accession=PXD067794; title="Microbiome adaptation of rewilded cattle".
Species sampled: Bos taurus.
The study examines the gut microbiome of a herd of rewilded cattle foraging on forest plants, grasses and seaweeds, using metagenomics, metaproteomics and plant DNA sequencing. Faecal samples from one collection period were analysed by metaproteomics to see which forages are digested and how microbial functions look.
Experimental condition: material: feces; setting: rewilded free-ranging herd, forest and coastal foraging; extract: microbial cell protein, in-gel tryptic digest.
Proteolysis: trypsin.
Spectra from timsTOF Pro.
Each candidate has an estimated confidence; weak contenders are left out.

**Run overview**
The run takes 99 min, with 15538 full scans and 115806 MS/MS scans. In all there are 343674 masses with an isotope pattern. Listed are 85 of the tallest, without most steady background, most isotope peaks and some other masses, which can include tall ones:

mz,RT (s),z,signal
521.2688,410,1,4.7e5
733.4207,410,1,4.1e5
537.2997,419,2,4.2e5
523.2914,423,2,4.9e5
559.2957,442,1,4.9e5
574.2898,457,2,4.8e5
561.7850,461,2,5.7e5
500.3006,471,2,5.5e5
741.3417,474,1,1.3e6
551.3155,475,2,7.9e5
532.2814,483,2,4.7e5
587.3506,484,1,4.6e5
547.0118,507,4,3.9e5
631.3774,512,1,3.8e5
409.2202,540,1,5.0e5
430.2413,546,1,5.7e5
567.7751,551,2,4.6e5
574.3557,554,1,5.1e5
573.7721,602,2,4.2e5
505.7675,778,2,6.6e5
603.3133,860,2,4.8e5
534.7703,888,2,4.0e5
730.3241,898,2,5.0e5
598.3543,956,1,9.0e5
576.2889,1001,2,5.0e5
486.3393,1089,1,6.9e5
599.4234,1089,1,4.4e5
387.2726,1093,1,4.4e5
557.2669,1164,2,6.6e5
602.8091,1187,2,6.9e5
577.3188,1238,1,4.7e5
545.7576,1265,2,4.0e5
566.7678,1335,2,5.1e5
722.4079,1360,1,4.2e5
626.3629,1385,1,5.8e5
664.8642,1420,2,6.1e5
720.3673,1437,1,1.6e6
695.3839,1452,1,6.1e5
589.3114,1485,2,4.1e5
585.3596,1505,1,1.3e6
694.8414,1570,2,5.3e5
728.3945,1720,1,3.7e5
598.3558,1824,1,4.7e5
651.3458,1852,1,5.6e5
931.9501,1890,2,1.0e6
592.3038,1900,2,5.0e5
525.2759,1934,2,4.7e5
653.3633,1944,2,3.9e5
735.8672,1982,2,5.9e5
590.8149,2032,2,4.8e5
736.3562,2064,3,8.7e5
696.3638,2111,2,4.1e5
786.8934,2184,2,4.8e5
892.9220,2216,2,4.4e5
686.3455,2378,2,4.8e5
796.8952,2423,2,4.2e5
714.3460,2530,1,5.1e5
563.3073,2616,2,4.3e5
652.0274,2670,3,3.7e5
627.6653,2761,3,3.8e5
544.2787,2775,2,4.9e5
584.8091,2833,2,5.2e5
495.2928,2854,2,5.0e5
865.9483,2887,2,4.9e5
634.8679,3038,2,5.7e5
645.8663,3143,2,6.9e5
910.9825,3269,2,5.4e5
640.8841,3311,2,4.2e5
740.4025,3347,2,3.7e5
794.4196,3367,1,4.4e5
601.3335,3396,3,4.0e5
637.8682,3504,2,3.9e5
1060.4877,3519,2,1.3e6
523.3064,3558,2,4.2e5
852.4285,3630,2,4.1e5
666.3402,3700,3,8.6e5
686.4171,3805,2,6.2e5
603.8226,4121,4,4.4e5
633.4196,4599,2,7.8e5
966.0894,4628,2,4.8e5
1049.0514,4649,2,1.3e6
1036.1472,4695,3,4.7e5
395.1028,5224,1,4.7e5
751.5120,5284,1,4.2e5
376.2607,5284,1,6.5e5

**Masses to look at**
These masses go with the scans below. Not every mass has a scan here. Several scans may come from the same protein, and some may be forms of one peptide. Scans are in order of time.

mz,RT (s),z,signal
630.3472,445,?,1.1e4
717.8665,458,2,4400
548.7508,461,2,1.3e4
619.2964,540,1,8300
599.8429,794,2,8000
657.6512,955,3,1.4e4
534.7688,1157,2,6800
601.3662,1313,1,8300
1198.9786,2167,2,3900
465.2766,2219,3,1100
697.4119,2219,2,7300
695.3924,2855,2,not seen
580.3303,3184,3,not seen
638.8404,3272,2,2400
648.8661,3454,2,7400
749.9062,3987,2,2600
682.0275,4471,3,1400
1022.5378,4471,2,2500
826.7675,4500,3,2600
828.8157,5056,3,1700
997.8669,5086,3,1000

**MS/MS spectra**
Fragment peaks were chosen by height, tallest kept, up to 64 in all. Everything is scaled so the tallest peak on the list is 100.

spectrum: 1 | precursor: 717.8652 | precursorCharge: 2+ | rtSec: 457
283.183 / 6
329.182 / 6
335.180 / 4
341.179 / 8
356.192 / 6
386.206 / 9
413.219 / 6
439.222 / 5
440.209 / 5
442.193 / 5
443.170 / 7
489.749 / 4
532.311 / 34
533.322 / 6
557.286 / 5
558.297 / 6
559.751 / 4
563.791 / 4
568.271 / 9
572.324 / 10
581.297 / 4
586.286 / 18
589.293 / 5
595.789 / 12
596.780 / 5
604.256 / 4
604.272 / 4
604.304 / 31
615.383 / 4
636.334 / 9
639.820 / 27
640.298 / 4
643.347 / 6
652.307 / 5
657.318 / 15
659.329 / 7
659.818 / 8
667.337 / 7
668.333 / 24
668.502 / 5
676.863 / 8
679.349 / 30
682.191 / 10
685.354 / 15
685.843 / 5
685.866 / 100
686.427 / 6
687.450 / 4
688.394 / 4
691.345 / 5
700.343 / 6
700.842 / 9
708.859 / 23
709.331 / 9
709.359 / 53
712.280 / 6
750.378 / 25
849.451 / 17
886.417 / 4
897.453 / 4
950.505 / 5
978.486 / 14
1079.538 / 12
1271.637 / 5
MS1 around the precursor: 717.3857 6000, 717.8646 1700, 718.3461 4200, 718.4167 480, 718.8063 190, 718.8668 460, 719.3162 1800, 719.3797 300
Ions assigned:
ion	m/z
y5	750.378
y6 +V	849.451
y7 +E	978.486
y7^2	489.749
b3 +KAE	329.182
b5 +QE	586.286
b6 +V	685.354
y4-NH3	604.304
b4-NH3	440.209
b5-H2O	568.271
b6-H2O	667.337
b6-NH3	668.333
p-H2O^2	708.859
p-NH3^2	709.359
EQW(diox)K internal	604.272
Interpretation: KAEQEVEQW(diox)KK (0.30)

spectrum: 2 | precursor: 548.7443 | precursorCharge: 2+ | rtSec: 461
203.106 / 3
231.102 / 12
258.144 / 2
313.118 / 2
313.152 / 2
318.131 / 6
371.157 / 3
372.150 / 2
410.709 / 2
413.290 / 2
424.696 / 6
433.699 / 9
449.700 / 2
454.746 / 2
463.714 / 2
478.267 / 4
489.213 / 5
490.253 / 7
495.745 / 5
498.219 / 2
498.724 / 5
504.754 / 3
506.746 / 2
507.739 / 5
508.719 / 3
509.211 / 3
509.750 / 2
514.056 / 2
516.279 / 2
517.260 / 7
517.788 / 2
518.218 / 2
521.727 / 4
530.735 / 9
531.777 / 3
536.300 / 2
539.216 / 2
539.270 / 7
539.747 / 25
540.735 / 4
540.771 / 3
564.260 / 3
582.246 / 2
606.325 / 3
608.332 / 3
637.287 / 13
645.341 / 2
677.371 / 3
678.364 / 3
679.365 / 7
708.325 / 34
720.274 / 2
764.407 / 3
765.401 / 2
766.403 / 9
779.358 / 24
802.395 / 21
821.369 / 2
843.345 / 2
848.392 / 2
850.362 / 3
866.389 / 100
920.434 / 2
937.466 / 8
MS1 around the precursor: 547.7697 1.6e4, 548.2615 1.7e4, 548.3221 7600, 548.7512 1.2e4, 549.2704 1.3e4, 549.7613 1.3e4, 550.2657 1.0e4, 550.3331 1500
Ions assigned:
ion	m/z
y4	490.253
y5 +M(ox)	637.287
y6 +A	708.325
y7 +A	779.358
y8 +S	866.389
y8^2	433.699
y9^2 +E	498.219
b2 +TE	231.102
b3 +S	318.131
y2-H2O	258.144
y8-CH4SO	802.395
y8-H2O	848.392
y8-H2O^2	424.696
y9-H2O^2	489.213
b4-H2O	371.157
a2	203.106
p-H2O^2	539.747
Interpretation: TESAAM(ox)DVEK (0.99)

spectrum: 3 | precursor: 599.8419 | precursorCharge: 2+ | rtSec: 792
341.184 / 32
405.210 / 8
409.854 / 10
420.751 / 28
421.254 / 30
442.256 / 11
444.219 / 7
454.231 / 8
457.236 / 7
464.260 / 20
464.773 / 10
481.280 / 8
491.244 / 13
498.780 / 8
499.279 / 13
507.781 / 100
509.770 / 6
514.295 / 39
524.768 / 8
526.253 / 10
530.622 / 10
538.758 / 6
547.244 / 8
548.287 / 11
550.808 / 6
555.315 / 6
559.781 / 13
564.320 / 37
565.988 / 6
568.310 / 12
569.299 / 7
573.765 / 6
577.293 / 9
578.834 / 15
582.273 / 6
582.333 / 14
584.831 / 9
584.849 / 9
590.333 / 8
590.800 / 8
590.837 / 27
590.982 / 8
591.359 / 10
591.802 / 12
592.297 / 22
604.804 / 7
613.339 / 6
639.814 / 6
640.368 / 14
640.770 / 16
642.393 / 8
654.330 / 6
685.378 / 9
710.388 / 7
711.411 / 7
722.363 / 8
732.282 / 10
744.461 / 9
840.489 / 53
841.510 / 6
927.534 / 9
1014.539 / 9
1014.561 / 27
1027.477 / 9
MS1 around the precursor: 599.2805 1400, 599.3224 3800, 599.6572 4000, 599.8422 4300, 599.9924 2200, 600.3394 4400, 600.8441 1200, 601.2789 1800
Ions assigned:
ion	m/z
y4	514.295
y5 +K	642.393
y7 +PT	840.489
y7^2	420.751
y8 +S	927.534
y8^2	464.260
y9 +S	1014.561
y9^2	507.781
y10^2 +L	564.320
b7	685.378
y9-H2O^2	498.780
y9-NH3^2	499.279
y10-H2O^2	555.315
b4-H2O	341.184
p-H2O^2	590.837
y7^2 13C	421.254
Interpretation: ALSSPTKPIER (0.99)

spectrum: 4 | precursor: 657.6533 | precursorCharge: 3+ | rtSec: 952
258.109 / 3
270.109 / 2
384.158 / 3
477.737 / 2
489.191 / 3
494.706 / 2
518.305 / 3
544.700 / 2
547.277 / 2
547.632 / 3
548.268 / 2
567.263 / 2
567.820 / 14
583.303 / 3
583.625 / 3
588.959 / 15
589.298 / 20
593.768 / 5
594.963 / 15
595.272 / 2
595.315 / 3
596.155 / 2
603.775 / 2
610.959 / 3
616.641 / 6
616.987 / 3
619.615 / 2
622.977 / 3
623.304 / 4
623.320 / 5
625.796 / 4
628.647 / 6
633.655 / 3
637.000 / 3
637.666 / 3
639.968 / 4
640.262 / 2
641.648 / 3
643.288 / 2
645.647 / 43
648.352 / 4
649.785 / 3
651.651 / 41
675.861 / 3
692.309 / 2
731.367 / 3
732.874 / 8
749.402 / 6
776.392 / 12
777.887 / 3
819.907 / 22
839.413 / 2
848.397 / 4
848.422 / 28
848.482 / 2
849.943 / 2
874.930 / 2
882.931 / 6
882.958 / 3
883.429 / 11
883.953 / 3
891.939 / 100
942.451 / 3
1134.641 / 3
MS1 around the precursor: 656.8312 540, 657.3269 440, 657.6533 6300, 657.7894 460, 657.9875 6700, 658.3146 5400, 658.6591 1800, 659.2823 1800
Ions assigned:
ion	m/z
y6	648.352
y7 +T	749.402
y8 +V	848.482
y11 +TGK	1134.641
y11^2	567.820
y13^2 +TD	675.861
y14^2 +N	732.874
y15^2 +S	776.392
y16^2 +S	819.907
y17^2 +G	848.422
y18^2 +S	891.939
y18^3	594.963
y19^2 +T	942.451
y19^3	628.647
y17-H2O^2	839.413
y18-H2O^2	882.931
y18-NH3^2	883.429
b3-H2O	258.109
b6-H2O	489.191
p-H2O^3	651.651
Interpretation: STSGSSNTDTGKVTGTLETK (0.99)

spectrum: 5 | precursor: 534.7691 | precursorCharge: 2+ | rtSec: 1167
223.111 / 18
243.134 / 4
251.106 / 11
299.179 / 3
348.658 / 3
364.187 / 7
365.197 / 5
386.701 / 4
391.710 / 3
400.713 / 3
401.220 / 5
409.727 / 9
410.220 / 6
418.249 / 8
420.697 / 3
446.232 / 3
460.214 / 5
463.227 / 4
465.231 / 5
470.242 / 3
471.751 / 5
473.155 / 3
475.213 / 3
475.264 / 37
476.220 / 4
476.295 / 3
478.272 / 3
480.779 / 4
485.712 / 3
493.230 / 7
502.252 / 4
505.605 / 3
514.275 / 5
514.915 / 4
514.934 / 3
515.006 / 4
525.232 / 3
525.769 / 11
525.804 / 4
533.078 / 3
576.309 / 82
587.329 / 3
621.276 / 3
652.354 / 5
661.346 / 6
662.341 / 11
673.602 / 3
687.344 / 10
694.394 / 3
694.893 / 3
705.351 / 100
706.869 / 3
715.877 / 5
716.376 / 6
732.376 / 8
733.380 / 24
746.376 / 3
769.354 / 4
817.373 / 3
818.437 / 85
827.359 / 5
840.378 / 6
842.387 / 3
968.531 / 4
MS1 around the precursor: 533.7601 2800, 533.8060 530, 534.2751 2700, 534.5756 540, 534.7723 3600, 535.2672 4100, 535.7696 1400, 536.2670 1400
Ions assigned:
ion	m/z
y5	475.264
y6 +T	576.309
y7 +E	705.351
y8 +L	818.437
y8^2	409.727
b2 +SY	251.106
b3 +L	364.187
b4 +E	493.230
y4-NH3	401.220
y7-H2O	687.344
y8-H2O^2	400.713
b4-H2O	475.213
a2	223.111
p-H2O^2	525.769
LE internal	243.134
Interpretation: SYLETGGVSR (0.90)

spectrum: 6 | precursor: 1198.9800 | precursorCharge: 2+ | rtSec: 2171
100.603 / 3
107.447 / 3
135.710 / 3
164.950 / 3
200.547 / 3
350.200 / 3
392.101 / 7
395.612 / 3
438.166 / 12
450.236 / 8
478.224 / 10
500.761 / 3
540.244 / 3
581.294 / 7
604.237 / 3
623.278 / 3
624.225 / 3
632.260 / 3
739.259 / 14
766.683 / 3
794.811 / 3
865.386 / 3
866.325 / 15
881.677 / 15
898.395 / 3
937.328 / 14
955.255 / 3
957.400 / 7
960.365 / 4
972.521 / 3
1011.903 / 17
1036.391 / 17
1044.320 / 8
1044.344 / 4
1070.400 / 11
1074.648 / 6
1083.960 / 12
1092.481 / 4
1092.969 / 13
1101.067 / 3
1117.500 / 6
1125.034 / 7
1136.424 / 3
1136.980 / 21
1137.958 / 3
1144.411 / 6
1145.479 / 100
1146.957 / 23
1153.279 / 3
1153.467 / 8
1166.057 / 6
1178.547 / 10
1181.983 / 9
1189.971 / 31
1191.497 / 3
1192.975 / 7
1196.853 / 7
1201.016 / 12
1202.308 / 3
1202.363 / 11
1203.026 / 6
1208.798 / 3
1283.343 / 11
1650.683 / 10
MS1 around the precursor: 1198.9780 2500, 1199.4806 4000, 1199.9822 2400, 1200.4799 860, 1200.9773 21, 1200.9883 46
Ions assigned: no ion series assigned
Interpretation: unassigned

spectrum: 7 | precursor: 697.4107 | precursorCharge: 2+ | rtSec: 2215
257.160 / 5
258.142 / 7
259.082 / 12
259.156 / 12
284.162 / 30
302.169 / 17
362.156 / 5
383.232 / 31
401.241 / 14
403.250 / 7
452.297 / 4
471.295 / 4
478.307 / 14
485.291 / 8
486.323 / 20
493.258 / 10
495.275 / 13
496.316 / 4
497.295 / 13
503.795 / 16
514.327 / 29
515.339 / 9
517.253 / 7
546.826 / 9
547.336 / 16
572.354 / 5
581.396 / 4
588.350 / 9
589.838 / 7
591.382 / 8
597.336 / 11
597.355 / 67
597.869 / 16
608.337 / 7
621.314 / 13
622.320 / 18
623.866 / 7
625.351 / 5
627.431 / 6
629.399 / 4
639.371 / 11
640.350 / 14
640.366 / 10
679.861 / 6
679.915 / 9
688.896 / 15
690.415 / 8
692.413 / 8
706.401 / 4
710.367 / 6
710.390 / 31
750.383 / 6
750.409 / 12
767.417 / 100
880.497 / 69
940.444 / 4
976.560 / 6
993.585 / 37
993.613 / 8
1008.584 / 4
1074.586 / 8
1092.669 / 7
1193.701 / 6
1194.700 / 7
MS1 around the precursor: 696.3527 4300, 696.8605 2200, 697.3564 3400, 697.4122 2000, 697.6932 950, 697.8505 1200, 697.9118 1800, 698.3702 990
Ions assigned:
ion	m/z
y6	710.390
y7 +G	767.417
y8 +L	880.497
y9 +I	993.585
y9^2	497.295
y10 +V	1092.669
y10^2	546.826
y11 +T	1193.701
y11^2	597.355
b3 +SIT	302.169
b4 +V	401.241
b5 +I	514.327
b10^2	503.795
y2-H2O	257.160
y2-NH3	258.142
y5-NH3	622.320
y7-NH3	750.383
y9-NH3	976.560
y11-H2O^2	588.350
b3-H2O	284.162
b4-H2O	383.232
b5-H2O	496.316
b10-NH3^2	495.275
p-NH3^2	688.896
y11 13C	1194.700
Interpretation: SITVILGAHNLQK (0.99)

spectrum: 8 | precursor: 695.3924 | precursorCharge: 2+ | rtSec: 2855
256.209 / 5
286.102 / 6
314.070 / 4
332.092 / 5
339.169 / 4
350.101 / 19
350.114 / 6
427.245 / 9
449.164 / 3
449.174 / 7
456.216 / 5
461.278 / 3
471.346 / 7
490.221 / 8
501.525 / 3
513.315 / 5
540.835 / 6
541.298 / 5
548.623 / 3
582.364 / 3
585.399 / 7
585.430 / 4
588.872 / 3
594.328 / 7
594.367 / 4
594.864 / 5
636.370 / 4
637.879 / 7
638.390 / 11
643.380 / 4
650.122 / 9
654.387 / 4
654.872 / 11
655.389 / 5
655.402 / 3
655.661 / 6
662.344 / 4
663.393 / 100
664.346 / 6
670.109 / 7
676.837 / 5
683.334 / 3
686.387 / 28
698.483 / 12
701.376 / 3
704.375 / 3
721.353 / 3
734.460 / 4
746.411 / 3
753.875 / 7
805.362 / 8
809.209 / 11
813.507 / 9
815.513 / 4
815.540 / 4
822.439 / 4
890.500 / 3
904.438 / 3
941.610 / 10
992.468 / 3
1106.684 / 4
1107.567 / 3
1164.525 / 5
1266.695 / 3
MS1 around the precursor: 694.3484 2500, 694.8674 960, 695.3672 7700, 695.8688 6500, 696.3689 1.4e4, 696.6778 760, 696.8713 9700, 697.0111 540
Ions assigned:
ion	m/z
y5	585.399
y6 +L	698.483
y7 +D	813.507
y8 +K	941.610
y10^2 +M(ox)V	594.367
y11^2 +S	637.879
b3 +DSM(ox)	350.101
b4 +V	449.174
b7 +KDL	805.362
b8 +V	904.438
b3-CH4SO	286.102
b3-H2O	332.092
p-CH4SO^2	663.393
p-H2O^2	686.387
Interpretation: DSM(ox)VKDLVVLVR (0.99)

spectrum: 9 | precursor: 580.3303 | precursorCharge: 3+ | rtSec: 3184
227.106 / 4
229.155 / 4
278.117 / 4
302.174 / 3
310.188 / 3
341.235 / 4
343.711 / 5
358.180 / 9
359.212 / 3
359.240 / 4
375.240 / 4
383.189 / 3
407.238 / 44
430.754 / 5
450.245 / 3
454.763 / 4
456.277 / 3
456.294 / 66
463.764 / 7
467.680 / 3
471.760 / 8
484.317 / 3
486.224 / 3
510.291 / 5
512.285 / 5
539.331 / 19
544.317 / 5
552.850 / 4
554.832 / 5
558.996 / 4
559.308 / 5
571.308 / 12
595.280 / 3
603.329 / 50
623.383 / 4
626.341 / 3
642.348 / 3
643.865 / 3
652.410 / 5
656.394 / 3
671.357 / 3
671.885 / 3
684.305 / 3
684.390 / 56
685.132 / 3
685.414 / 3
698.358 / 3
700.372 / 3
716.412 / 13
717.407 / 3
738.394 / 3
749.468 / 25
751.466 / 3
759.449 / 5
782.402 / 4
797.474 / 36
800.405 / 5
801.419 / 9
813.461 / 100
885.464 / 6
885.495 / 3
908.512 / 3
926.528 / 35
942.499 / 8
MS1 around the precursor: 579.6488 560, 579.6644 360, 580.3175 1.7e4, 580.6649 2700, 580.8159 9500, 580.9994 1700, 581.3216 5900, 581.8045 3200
Ions assigned:
ion	m/z
y3 +AIR	359.240
y4 +P	456.294
y5 +M(ox)	603.329
y5^2	302.174
y6 +L	716.412
y7 +P	813.461
y7^2	407.238
y8 +E	942.499
y8^2	471.760
b5	571.308
b6 +L	684.390
b7 +L	797.474
b8 +E	926.528
b8^2	463.764
b9^2 +P	512.285
b11^2 +LM(ox)	642.348
y5-CH4SO	539.331
y6-CH4SO	652.410
y7-CH4SO	749.468
y7-CH4SO^2	375.240
b8-H2O	908.512
b8-H2O^2	454.763
a6	656.394
p-CH4SO^3	558.996
PLM(ox) internal	358.180
Interpretation: LKEAELLEPLM(ox)PAIR (0.99)

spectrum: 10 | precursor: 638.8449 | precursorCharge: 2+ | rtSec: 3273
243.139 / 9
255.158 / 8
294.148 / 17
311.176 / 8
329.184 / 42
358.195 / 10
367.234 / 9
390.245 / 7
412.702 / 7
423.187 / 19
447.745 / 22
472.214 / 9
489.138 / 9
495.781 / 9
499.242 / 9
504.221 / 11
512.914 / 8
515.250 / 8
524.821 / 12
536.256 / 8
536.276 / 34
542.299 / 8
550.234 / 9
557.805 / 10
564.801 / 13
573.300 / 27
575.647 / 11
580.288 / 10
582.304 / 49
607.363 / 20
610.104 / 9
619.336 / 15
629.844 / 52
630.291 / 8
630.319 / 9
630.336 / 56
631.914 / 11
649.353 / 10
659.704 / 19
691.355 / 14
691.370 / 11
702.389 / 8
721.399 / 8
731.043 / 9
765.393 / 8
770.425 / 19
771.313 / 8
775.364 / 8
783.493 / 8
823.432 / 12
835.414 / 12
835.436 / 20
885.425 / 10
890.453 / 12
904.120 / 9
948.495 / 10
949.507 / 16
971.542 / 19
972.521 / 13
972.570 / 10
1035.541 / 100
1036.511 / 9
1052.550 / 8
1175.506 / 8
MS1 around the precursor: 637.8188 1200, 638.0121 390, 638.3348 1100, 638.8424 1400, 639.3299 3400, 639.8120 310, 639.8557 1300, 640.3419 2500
Ions assigned:
ion	m/z
y2 +M(ox)K	294.148
y3 +E	423.187
y4 +L	536.276
y5 +L	649.353
y7 +DA	835.414
y8 +L	948.495
y9 +S	1035.541
y10^2 +Q	582.304
b3 +LQS	329.184
y6-H2O	702.389
y9-CH4SO	971.542
y10-H2O^2	573.300
b3-H2O	311.176
p-H2O^2	629.844
p-NH3^2	630.336
Interpretation: LQSLDALLEM(ox)K (0.99)

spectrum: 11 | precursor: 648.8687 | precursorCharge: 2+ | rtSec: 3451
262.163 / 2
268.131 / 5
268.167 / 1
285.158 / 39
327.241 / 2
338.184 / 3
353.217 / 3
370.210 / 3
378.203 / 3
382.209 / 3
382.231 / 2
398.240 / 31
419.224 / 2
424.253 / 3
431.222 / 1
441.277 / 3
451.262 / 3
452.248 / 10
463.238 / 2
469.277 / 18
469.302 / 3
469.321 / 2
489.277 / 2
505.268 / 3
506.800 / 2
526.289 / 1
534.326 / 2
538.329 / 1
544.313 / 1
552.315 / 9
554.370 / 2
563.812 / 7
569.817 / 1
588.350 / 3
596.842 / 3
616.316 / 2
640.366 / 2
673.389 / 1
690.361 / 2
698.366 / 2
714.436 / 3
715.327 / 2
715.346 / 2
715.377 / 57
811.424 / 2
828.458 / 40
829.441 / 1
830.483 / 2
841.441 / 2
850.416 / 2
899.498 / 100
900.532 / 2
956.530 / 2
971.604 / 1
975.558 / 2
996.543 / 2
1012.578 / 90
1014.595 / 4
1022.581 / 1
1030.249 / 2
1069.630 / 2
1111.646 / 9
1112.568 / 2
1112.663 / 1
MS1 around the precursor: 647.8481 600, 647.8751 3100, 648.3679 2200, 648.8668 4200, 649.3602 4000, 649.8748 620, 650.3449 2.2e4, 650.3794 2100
Ions assigned:
ion	m/z
y2 +YR	338.184
y3 +I	451.262
y4 +T	552.315
y5 +Y	715.377
y6 +I	828.458
y7 +A	899.498
y8 +L	1012.578
y8^2	506.800
y9 +V	1111.646
b3 +NAV	285.158
b4 +L	398.240
b5 +A	469.277
y6-NH3	811.424
b3-NH3	268.131
b5-NH3	452.248
b8-NH3	829.441
p-NH3^2	640.366
IYT internal	378.203
Interpretation: NAVLAIYTIYR (0.99)

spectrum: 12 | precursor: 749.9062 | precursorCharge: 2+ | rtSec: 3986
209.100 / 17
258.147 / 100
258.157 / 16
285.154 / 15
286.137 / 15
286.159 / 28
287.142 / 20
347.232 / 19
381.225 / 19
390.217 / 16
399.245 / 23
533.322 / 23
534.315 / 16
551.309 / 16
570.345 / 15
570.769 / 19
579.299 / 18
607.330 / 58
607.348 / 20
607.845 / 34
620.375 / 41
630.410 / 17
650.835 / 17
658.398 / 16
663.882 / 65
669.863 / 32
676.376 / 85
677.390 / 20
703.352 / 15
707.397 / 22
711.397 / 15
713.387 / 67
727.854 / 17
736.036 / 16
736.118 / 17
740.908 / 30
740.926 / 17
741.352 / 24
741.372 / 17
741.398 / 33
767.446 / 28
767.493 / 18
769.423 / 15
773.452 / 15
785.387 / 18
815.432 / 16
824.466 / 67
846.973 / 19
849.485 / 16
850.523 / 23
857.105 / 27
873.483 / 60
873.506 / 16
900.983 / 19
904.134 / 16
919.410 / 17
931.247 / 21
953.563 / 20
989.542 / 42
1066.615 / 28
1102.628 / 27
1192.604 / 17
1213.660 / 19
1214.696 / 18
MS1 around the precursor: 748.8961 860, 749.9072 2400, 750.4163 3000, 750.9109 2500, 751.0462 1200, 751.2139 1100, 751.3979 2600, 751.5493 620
Ions assigned:
ion	m/z
y6	620.375
y7 +F	767.446
y8 +G	824.466
y10 +NK	1066.615
y11 +F	1213.660
y11^2	607.348
y12^2 +I	663.882
b2 +(cam)-DI	286.137
b10^2	570.769
a2	258.147
p-H2O^2	740.908
p-NH3^2	741.398
Interpretation: (cam)-DIFNKGFGFGLVK (0.80); D(cam)IFNKGFGFGLVK (0.05)
These differ only in where the modification sits.

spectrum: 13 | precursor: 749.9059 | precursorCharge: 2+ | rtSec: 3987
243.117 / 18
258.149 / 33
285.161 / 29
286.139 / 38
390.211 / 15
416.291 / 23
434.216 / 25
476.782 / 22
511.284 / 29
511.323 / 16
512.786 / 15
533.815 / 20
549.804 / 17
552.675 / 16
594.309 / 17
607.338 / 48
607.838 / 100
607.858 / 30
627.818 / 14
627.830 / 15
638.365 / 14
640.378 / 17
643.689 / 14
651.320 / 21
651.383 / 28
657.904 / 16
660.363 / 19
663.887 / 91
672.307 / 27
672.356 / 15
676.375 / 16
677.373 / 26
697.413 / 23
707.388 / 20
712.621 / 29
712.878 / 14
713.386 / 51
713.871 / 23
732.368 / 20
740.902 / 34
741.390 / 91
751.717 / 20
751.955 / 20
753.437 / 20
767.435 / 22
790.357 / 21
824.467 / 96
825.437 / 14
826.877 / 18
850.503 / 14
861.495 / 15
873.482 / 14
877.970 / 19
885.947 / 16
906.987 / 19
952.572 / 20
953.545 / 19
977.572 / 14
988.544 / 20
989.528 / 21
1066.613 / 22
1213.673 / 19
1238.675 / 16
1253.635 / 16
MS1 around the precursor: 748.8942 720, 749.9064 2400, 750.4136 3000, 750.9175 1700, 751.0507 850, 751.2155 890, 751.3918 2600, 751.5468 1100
Ions assigned:
ion	m/z
y4	416.291
y7 +FGF	767.435
y8 +G	824.467
y9 +K	952.572
y9^2	476.782
y10 +N	1066.613
y10^2	533.815
y11 +F	1213.673
y11^2	607.338
y12^2 +I	663.887
b2 +(cam)-DI	286.139
b6	732.368
b11	1253.635
a2	258.149
p-H2O^2	740.902
p-NH3^2	741.390
FNK internal	390.211
Interpretation: (cam)-DIFNKGFGFGLVK (0.85)

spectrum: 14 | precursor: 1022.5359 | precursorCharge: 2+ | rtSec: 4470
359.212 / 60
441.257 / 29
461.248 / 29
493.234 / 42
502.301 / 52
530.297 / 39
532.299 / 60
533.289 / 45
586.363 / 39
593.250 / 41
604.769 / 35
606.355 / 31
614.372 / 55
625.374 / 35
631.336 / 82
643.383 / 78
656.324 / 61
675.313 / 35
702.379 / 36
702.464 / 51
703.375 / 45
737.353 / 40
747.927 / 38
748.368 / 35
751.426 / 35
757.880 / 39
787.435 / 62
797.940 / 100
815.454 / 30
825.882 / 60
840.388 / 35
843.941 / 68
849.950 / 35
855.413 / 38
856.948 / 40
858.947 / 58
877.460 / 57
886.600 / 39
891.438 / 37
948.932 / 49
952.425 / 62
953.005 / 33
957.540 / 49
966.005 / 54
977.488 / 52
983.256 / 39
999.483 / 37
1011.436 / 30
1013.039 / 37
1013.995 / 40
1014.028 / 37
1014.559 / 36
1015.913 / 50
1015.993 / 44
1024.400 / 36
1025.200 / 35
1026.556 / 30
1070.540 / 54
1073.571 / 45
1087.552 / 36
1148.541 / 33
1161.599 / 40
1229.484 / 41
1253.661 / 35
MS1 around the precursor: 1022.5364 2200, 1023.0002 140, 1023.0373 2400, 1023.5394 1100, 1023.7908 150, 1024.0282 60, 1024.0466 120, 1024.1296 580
Ions assigned:
ion	m/z
y5	631.336
y6 +A	702.379
y7 +I	815.454
y9 +AA	957.540
y15^2	757.880
y17^2 +TA	843.941
y19^2 +PF	966.005
b5	530.297
b6 +L	643.383
b8 +GS	787.435
b11 +GQD	1087.552
b4-H2O	441.257
b6-H2O	625.374
a5	502.301
p-NH3^2	1014.028
Interpretation: LPFTALGSGQDAAIAVLEDR (0.90)

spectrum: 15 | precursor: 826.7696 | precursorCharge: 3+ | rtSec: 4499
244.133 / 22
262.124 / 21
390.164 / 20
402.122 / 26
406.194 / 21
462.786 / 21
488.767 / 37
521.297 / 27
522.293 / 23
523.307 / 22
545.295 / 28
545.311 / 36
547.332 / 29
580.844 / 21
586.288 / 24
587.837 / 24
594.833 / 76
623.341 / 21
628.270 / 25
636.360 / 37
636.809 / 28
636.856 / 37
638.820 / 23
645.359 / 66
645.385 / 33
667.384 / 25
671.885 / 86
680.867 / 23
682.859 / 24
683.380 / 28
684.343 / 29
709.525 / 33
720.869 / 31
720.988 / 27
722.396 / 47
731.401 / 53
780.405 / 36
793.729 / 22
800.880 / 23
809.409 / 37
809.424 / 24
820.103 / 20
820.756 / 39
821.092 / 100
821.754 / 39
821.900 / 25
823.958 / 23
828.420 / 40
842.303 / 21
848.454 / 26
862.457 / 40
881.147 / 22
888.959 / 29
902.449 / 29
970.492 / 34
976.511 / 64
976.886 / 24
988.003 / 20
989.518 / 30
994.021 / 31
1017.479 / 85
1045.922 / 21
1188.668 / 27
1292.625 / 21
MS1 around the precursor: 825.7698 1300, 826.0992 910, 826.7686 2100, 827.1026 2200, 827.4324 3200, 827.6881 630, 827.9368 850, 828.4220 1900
Ions assigned:
ion	m/z
y5	521.297
y6 +Y	684.343
y8 +FA	902.449
y9 +D	1017.479
b8	976.511
b8^2	488.767
b9^2 +L	545.311
b10 +V	1188.668
b10^2	594.833
b11^2 +T	645.359
b13^2 +AT	731.401
b15^2 +DF	862.457
y11-H2O^2	586.288
y12-H2O^2	636.809
y18-H2O^2	994.021
b6-NH3	667.384
b11-H2O^2	636.360
b11-NH3^2	636.856
b12-H2O^2	671.885
b13-H2O^2	722.396
b14-NH3^2	780.405
b16-H2O^2	888.959
b17-H2O^2	970.492
p-H2O^3	820.756
p-NH3^3	821.092
LYE internal	406.194
Interpretation: VKVM(ox)PLYELVTATDFAYSSTVK (0.90)

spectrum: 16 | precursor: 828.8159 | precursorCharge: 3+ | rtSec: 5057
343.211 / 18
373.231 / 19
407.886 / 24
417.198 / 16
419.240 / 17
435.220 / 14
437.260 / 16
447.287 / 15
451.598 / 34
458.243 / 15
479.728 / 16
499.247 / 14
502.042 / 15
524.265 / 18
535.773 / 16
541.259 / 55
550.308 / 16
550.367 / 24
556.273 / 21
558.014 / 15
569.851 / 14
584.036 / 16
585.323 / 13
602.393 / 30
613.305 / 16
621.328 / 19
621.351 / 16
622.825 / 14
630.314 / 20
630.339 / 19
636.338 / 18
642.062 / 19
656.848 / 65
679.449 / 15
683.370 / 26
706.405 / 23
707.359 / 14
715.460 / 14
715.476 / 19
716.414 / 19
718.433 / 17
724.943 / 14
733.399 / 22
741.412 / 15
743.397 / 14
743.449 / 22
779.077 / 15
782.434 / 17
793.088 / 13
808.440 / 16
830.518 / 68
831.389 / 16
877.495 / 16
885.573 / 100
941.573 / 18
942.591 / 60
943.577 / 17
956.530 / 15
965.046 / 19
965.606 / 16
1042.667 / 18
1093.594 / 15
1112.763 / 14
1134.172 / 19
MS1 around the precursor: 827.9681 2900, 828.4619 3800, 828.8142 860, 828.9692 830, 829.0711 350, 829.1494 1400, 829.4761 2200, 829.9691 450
Ions assigned:
ion	m/z
y6	602.393
y7 +I	715.476
y9 +GL	885.573
y10 +G	942.591
b4	417.198
b7 +AAA	630.314
b8 +L	743.397
y25-NH3^2	1134.172
b6-H2O	541.259
Interpretation: TVSQ(deam)AAALGSSIATALVGGLITGAILK (0.80)

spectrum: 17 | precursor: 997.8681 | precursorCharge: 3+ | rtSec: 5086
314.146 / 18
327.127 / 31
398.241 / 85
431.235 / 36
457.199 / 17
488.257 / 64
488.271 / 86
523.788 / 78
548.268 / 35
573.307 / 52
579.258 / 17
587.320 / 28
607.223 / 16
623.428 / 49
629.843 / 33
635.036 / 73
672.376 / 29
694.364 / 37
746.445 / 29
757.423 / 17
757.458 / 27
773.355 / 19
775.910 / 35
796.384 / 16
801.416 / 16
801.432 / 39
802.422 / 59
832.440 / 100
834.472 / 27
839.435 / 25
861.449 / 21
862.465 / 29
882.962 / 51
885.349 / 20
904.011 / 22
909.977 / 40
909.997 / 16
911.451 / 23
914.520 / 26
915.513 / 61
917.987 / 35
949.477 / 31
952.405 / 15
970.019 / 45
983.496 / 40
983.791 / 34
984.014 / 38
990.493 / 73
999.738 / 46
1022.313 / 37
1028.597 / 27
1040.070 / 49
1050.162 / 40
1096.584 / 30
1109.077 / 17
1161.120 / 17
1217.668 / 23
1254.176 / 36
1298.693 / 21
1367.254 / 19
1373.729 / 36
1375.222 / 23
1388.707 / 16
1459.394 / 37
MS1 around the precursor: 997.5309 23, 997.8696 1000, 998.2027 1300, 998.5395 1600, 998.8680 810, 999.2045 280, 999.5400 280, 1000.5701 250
Ions assigned:
ion	m/z
y4	431.235
y5 +G	488.257
y7 +LA	672.376
y8 +E	801.416
b5	398.241
b8 +PVY	757.423
y21-H2O^2	1109.077
Interpretation: IGVGAPVYM(ox)AAVLEYLTAEILELAGNAAR (0.90)

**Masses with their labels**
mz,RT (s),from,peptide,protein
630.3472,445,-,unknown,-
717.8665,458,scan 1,KAEQEVEQW(diox)KK (only a guess),"FMNL1, if the peptide is right"
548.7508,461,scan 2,TESAAM(ox)DVEK,RHAG
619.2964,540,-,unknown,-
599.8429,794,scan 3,ALSSPTKPIER,PSMB10
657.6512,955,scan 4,STSGSSNTDTGKVTGTLETK,VDAC2
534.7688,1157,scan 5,SYLETGGVSR,FMNL1
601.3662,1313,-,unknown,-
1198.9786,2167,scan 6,unknown,-
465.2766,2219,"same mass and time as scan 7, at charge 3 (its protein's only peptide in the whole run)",SITVILGAHNLQK,Peptidase S1 domain-containing protein (E1BIP7) (rests on one peptide)
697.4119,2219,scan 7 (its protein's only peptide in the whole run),SITVILGAHNLQK,Peptidase S1 domain-containing protein (E1BIP7) (rests on one peptide)
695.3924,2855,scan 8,DSM(ox)VKDLVVLVR,C8B
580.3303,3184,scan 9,LKEAELLEPLM(ox)PAIR,COPB1
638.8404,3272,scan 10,LQSLDALLEM(ox)K,FMNL1
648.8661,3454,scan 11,NAVLAIYTIYR,COPB1
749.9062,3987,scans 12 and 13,(cam)-DIFNKGFGFGLVK,VDAC2
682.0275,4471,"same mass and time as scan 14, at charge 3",LPFTALGSGQDAAIAVLEDR,PSMB10
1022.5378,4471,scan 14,LPFTALGSGQDAAIAVLEDR,PSMB10
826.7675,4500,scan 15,VKVM(ox)PLYELVTATDFAYSSTVK,C8B
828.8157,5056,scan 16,TVSQ(deam)AAALGSSIATALVGGLITGAILK (uncertain),"RHAG, if the peptide is right"
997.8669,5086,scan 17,IGVGAPVYM(ox)AAVLEYLTAEILELAGNAAR,MACROH2A1

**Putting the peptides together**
- Scans 3 and 14: 2 peptides of Proteasome subunit beta type-10 (PSMB10, Q3T0T1). These scans cover residues 161-180 and 227-237 of its 273 residues.
- Scans 4, 12 and 13: 2 peptides of Non-selective voltage-gated ion channel VDAC2 (VDAC2, P68002). These scans cover residues 27-39 and 53-72 of its 294 residues.
- Scans 5 and 10: 2 peptides of Formin like 1 (FMNL1, F1MGX4). These scans cover residues 89-98 and 881-891 of its 1124 residues. Scan 1 may belong here too.
- Scans 8 and 15: 2 peptides of Complement component C8 beta chain (C8B, F1N102). These scans cover residues 417-428 and 465-486 of its 596 residues.
- Scans 9 and 11: 2 peptides of Coatomer subunit beta (COPB1, A0JN39). These scans cover residues 127-141 and 154-164 of its 953 residues.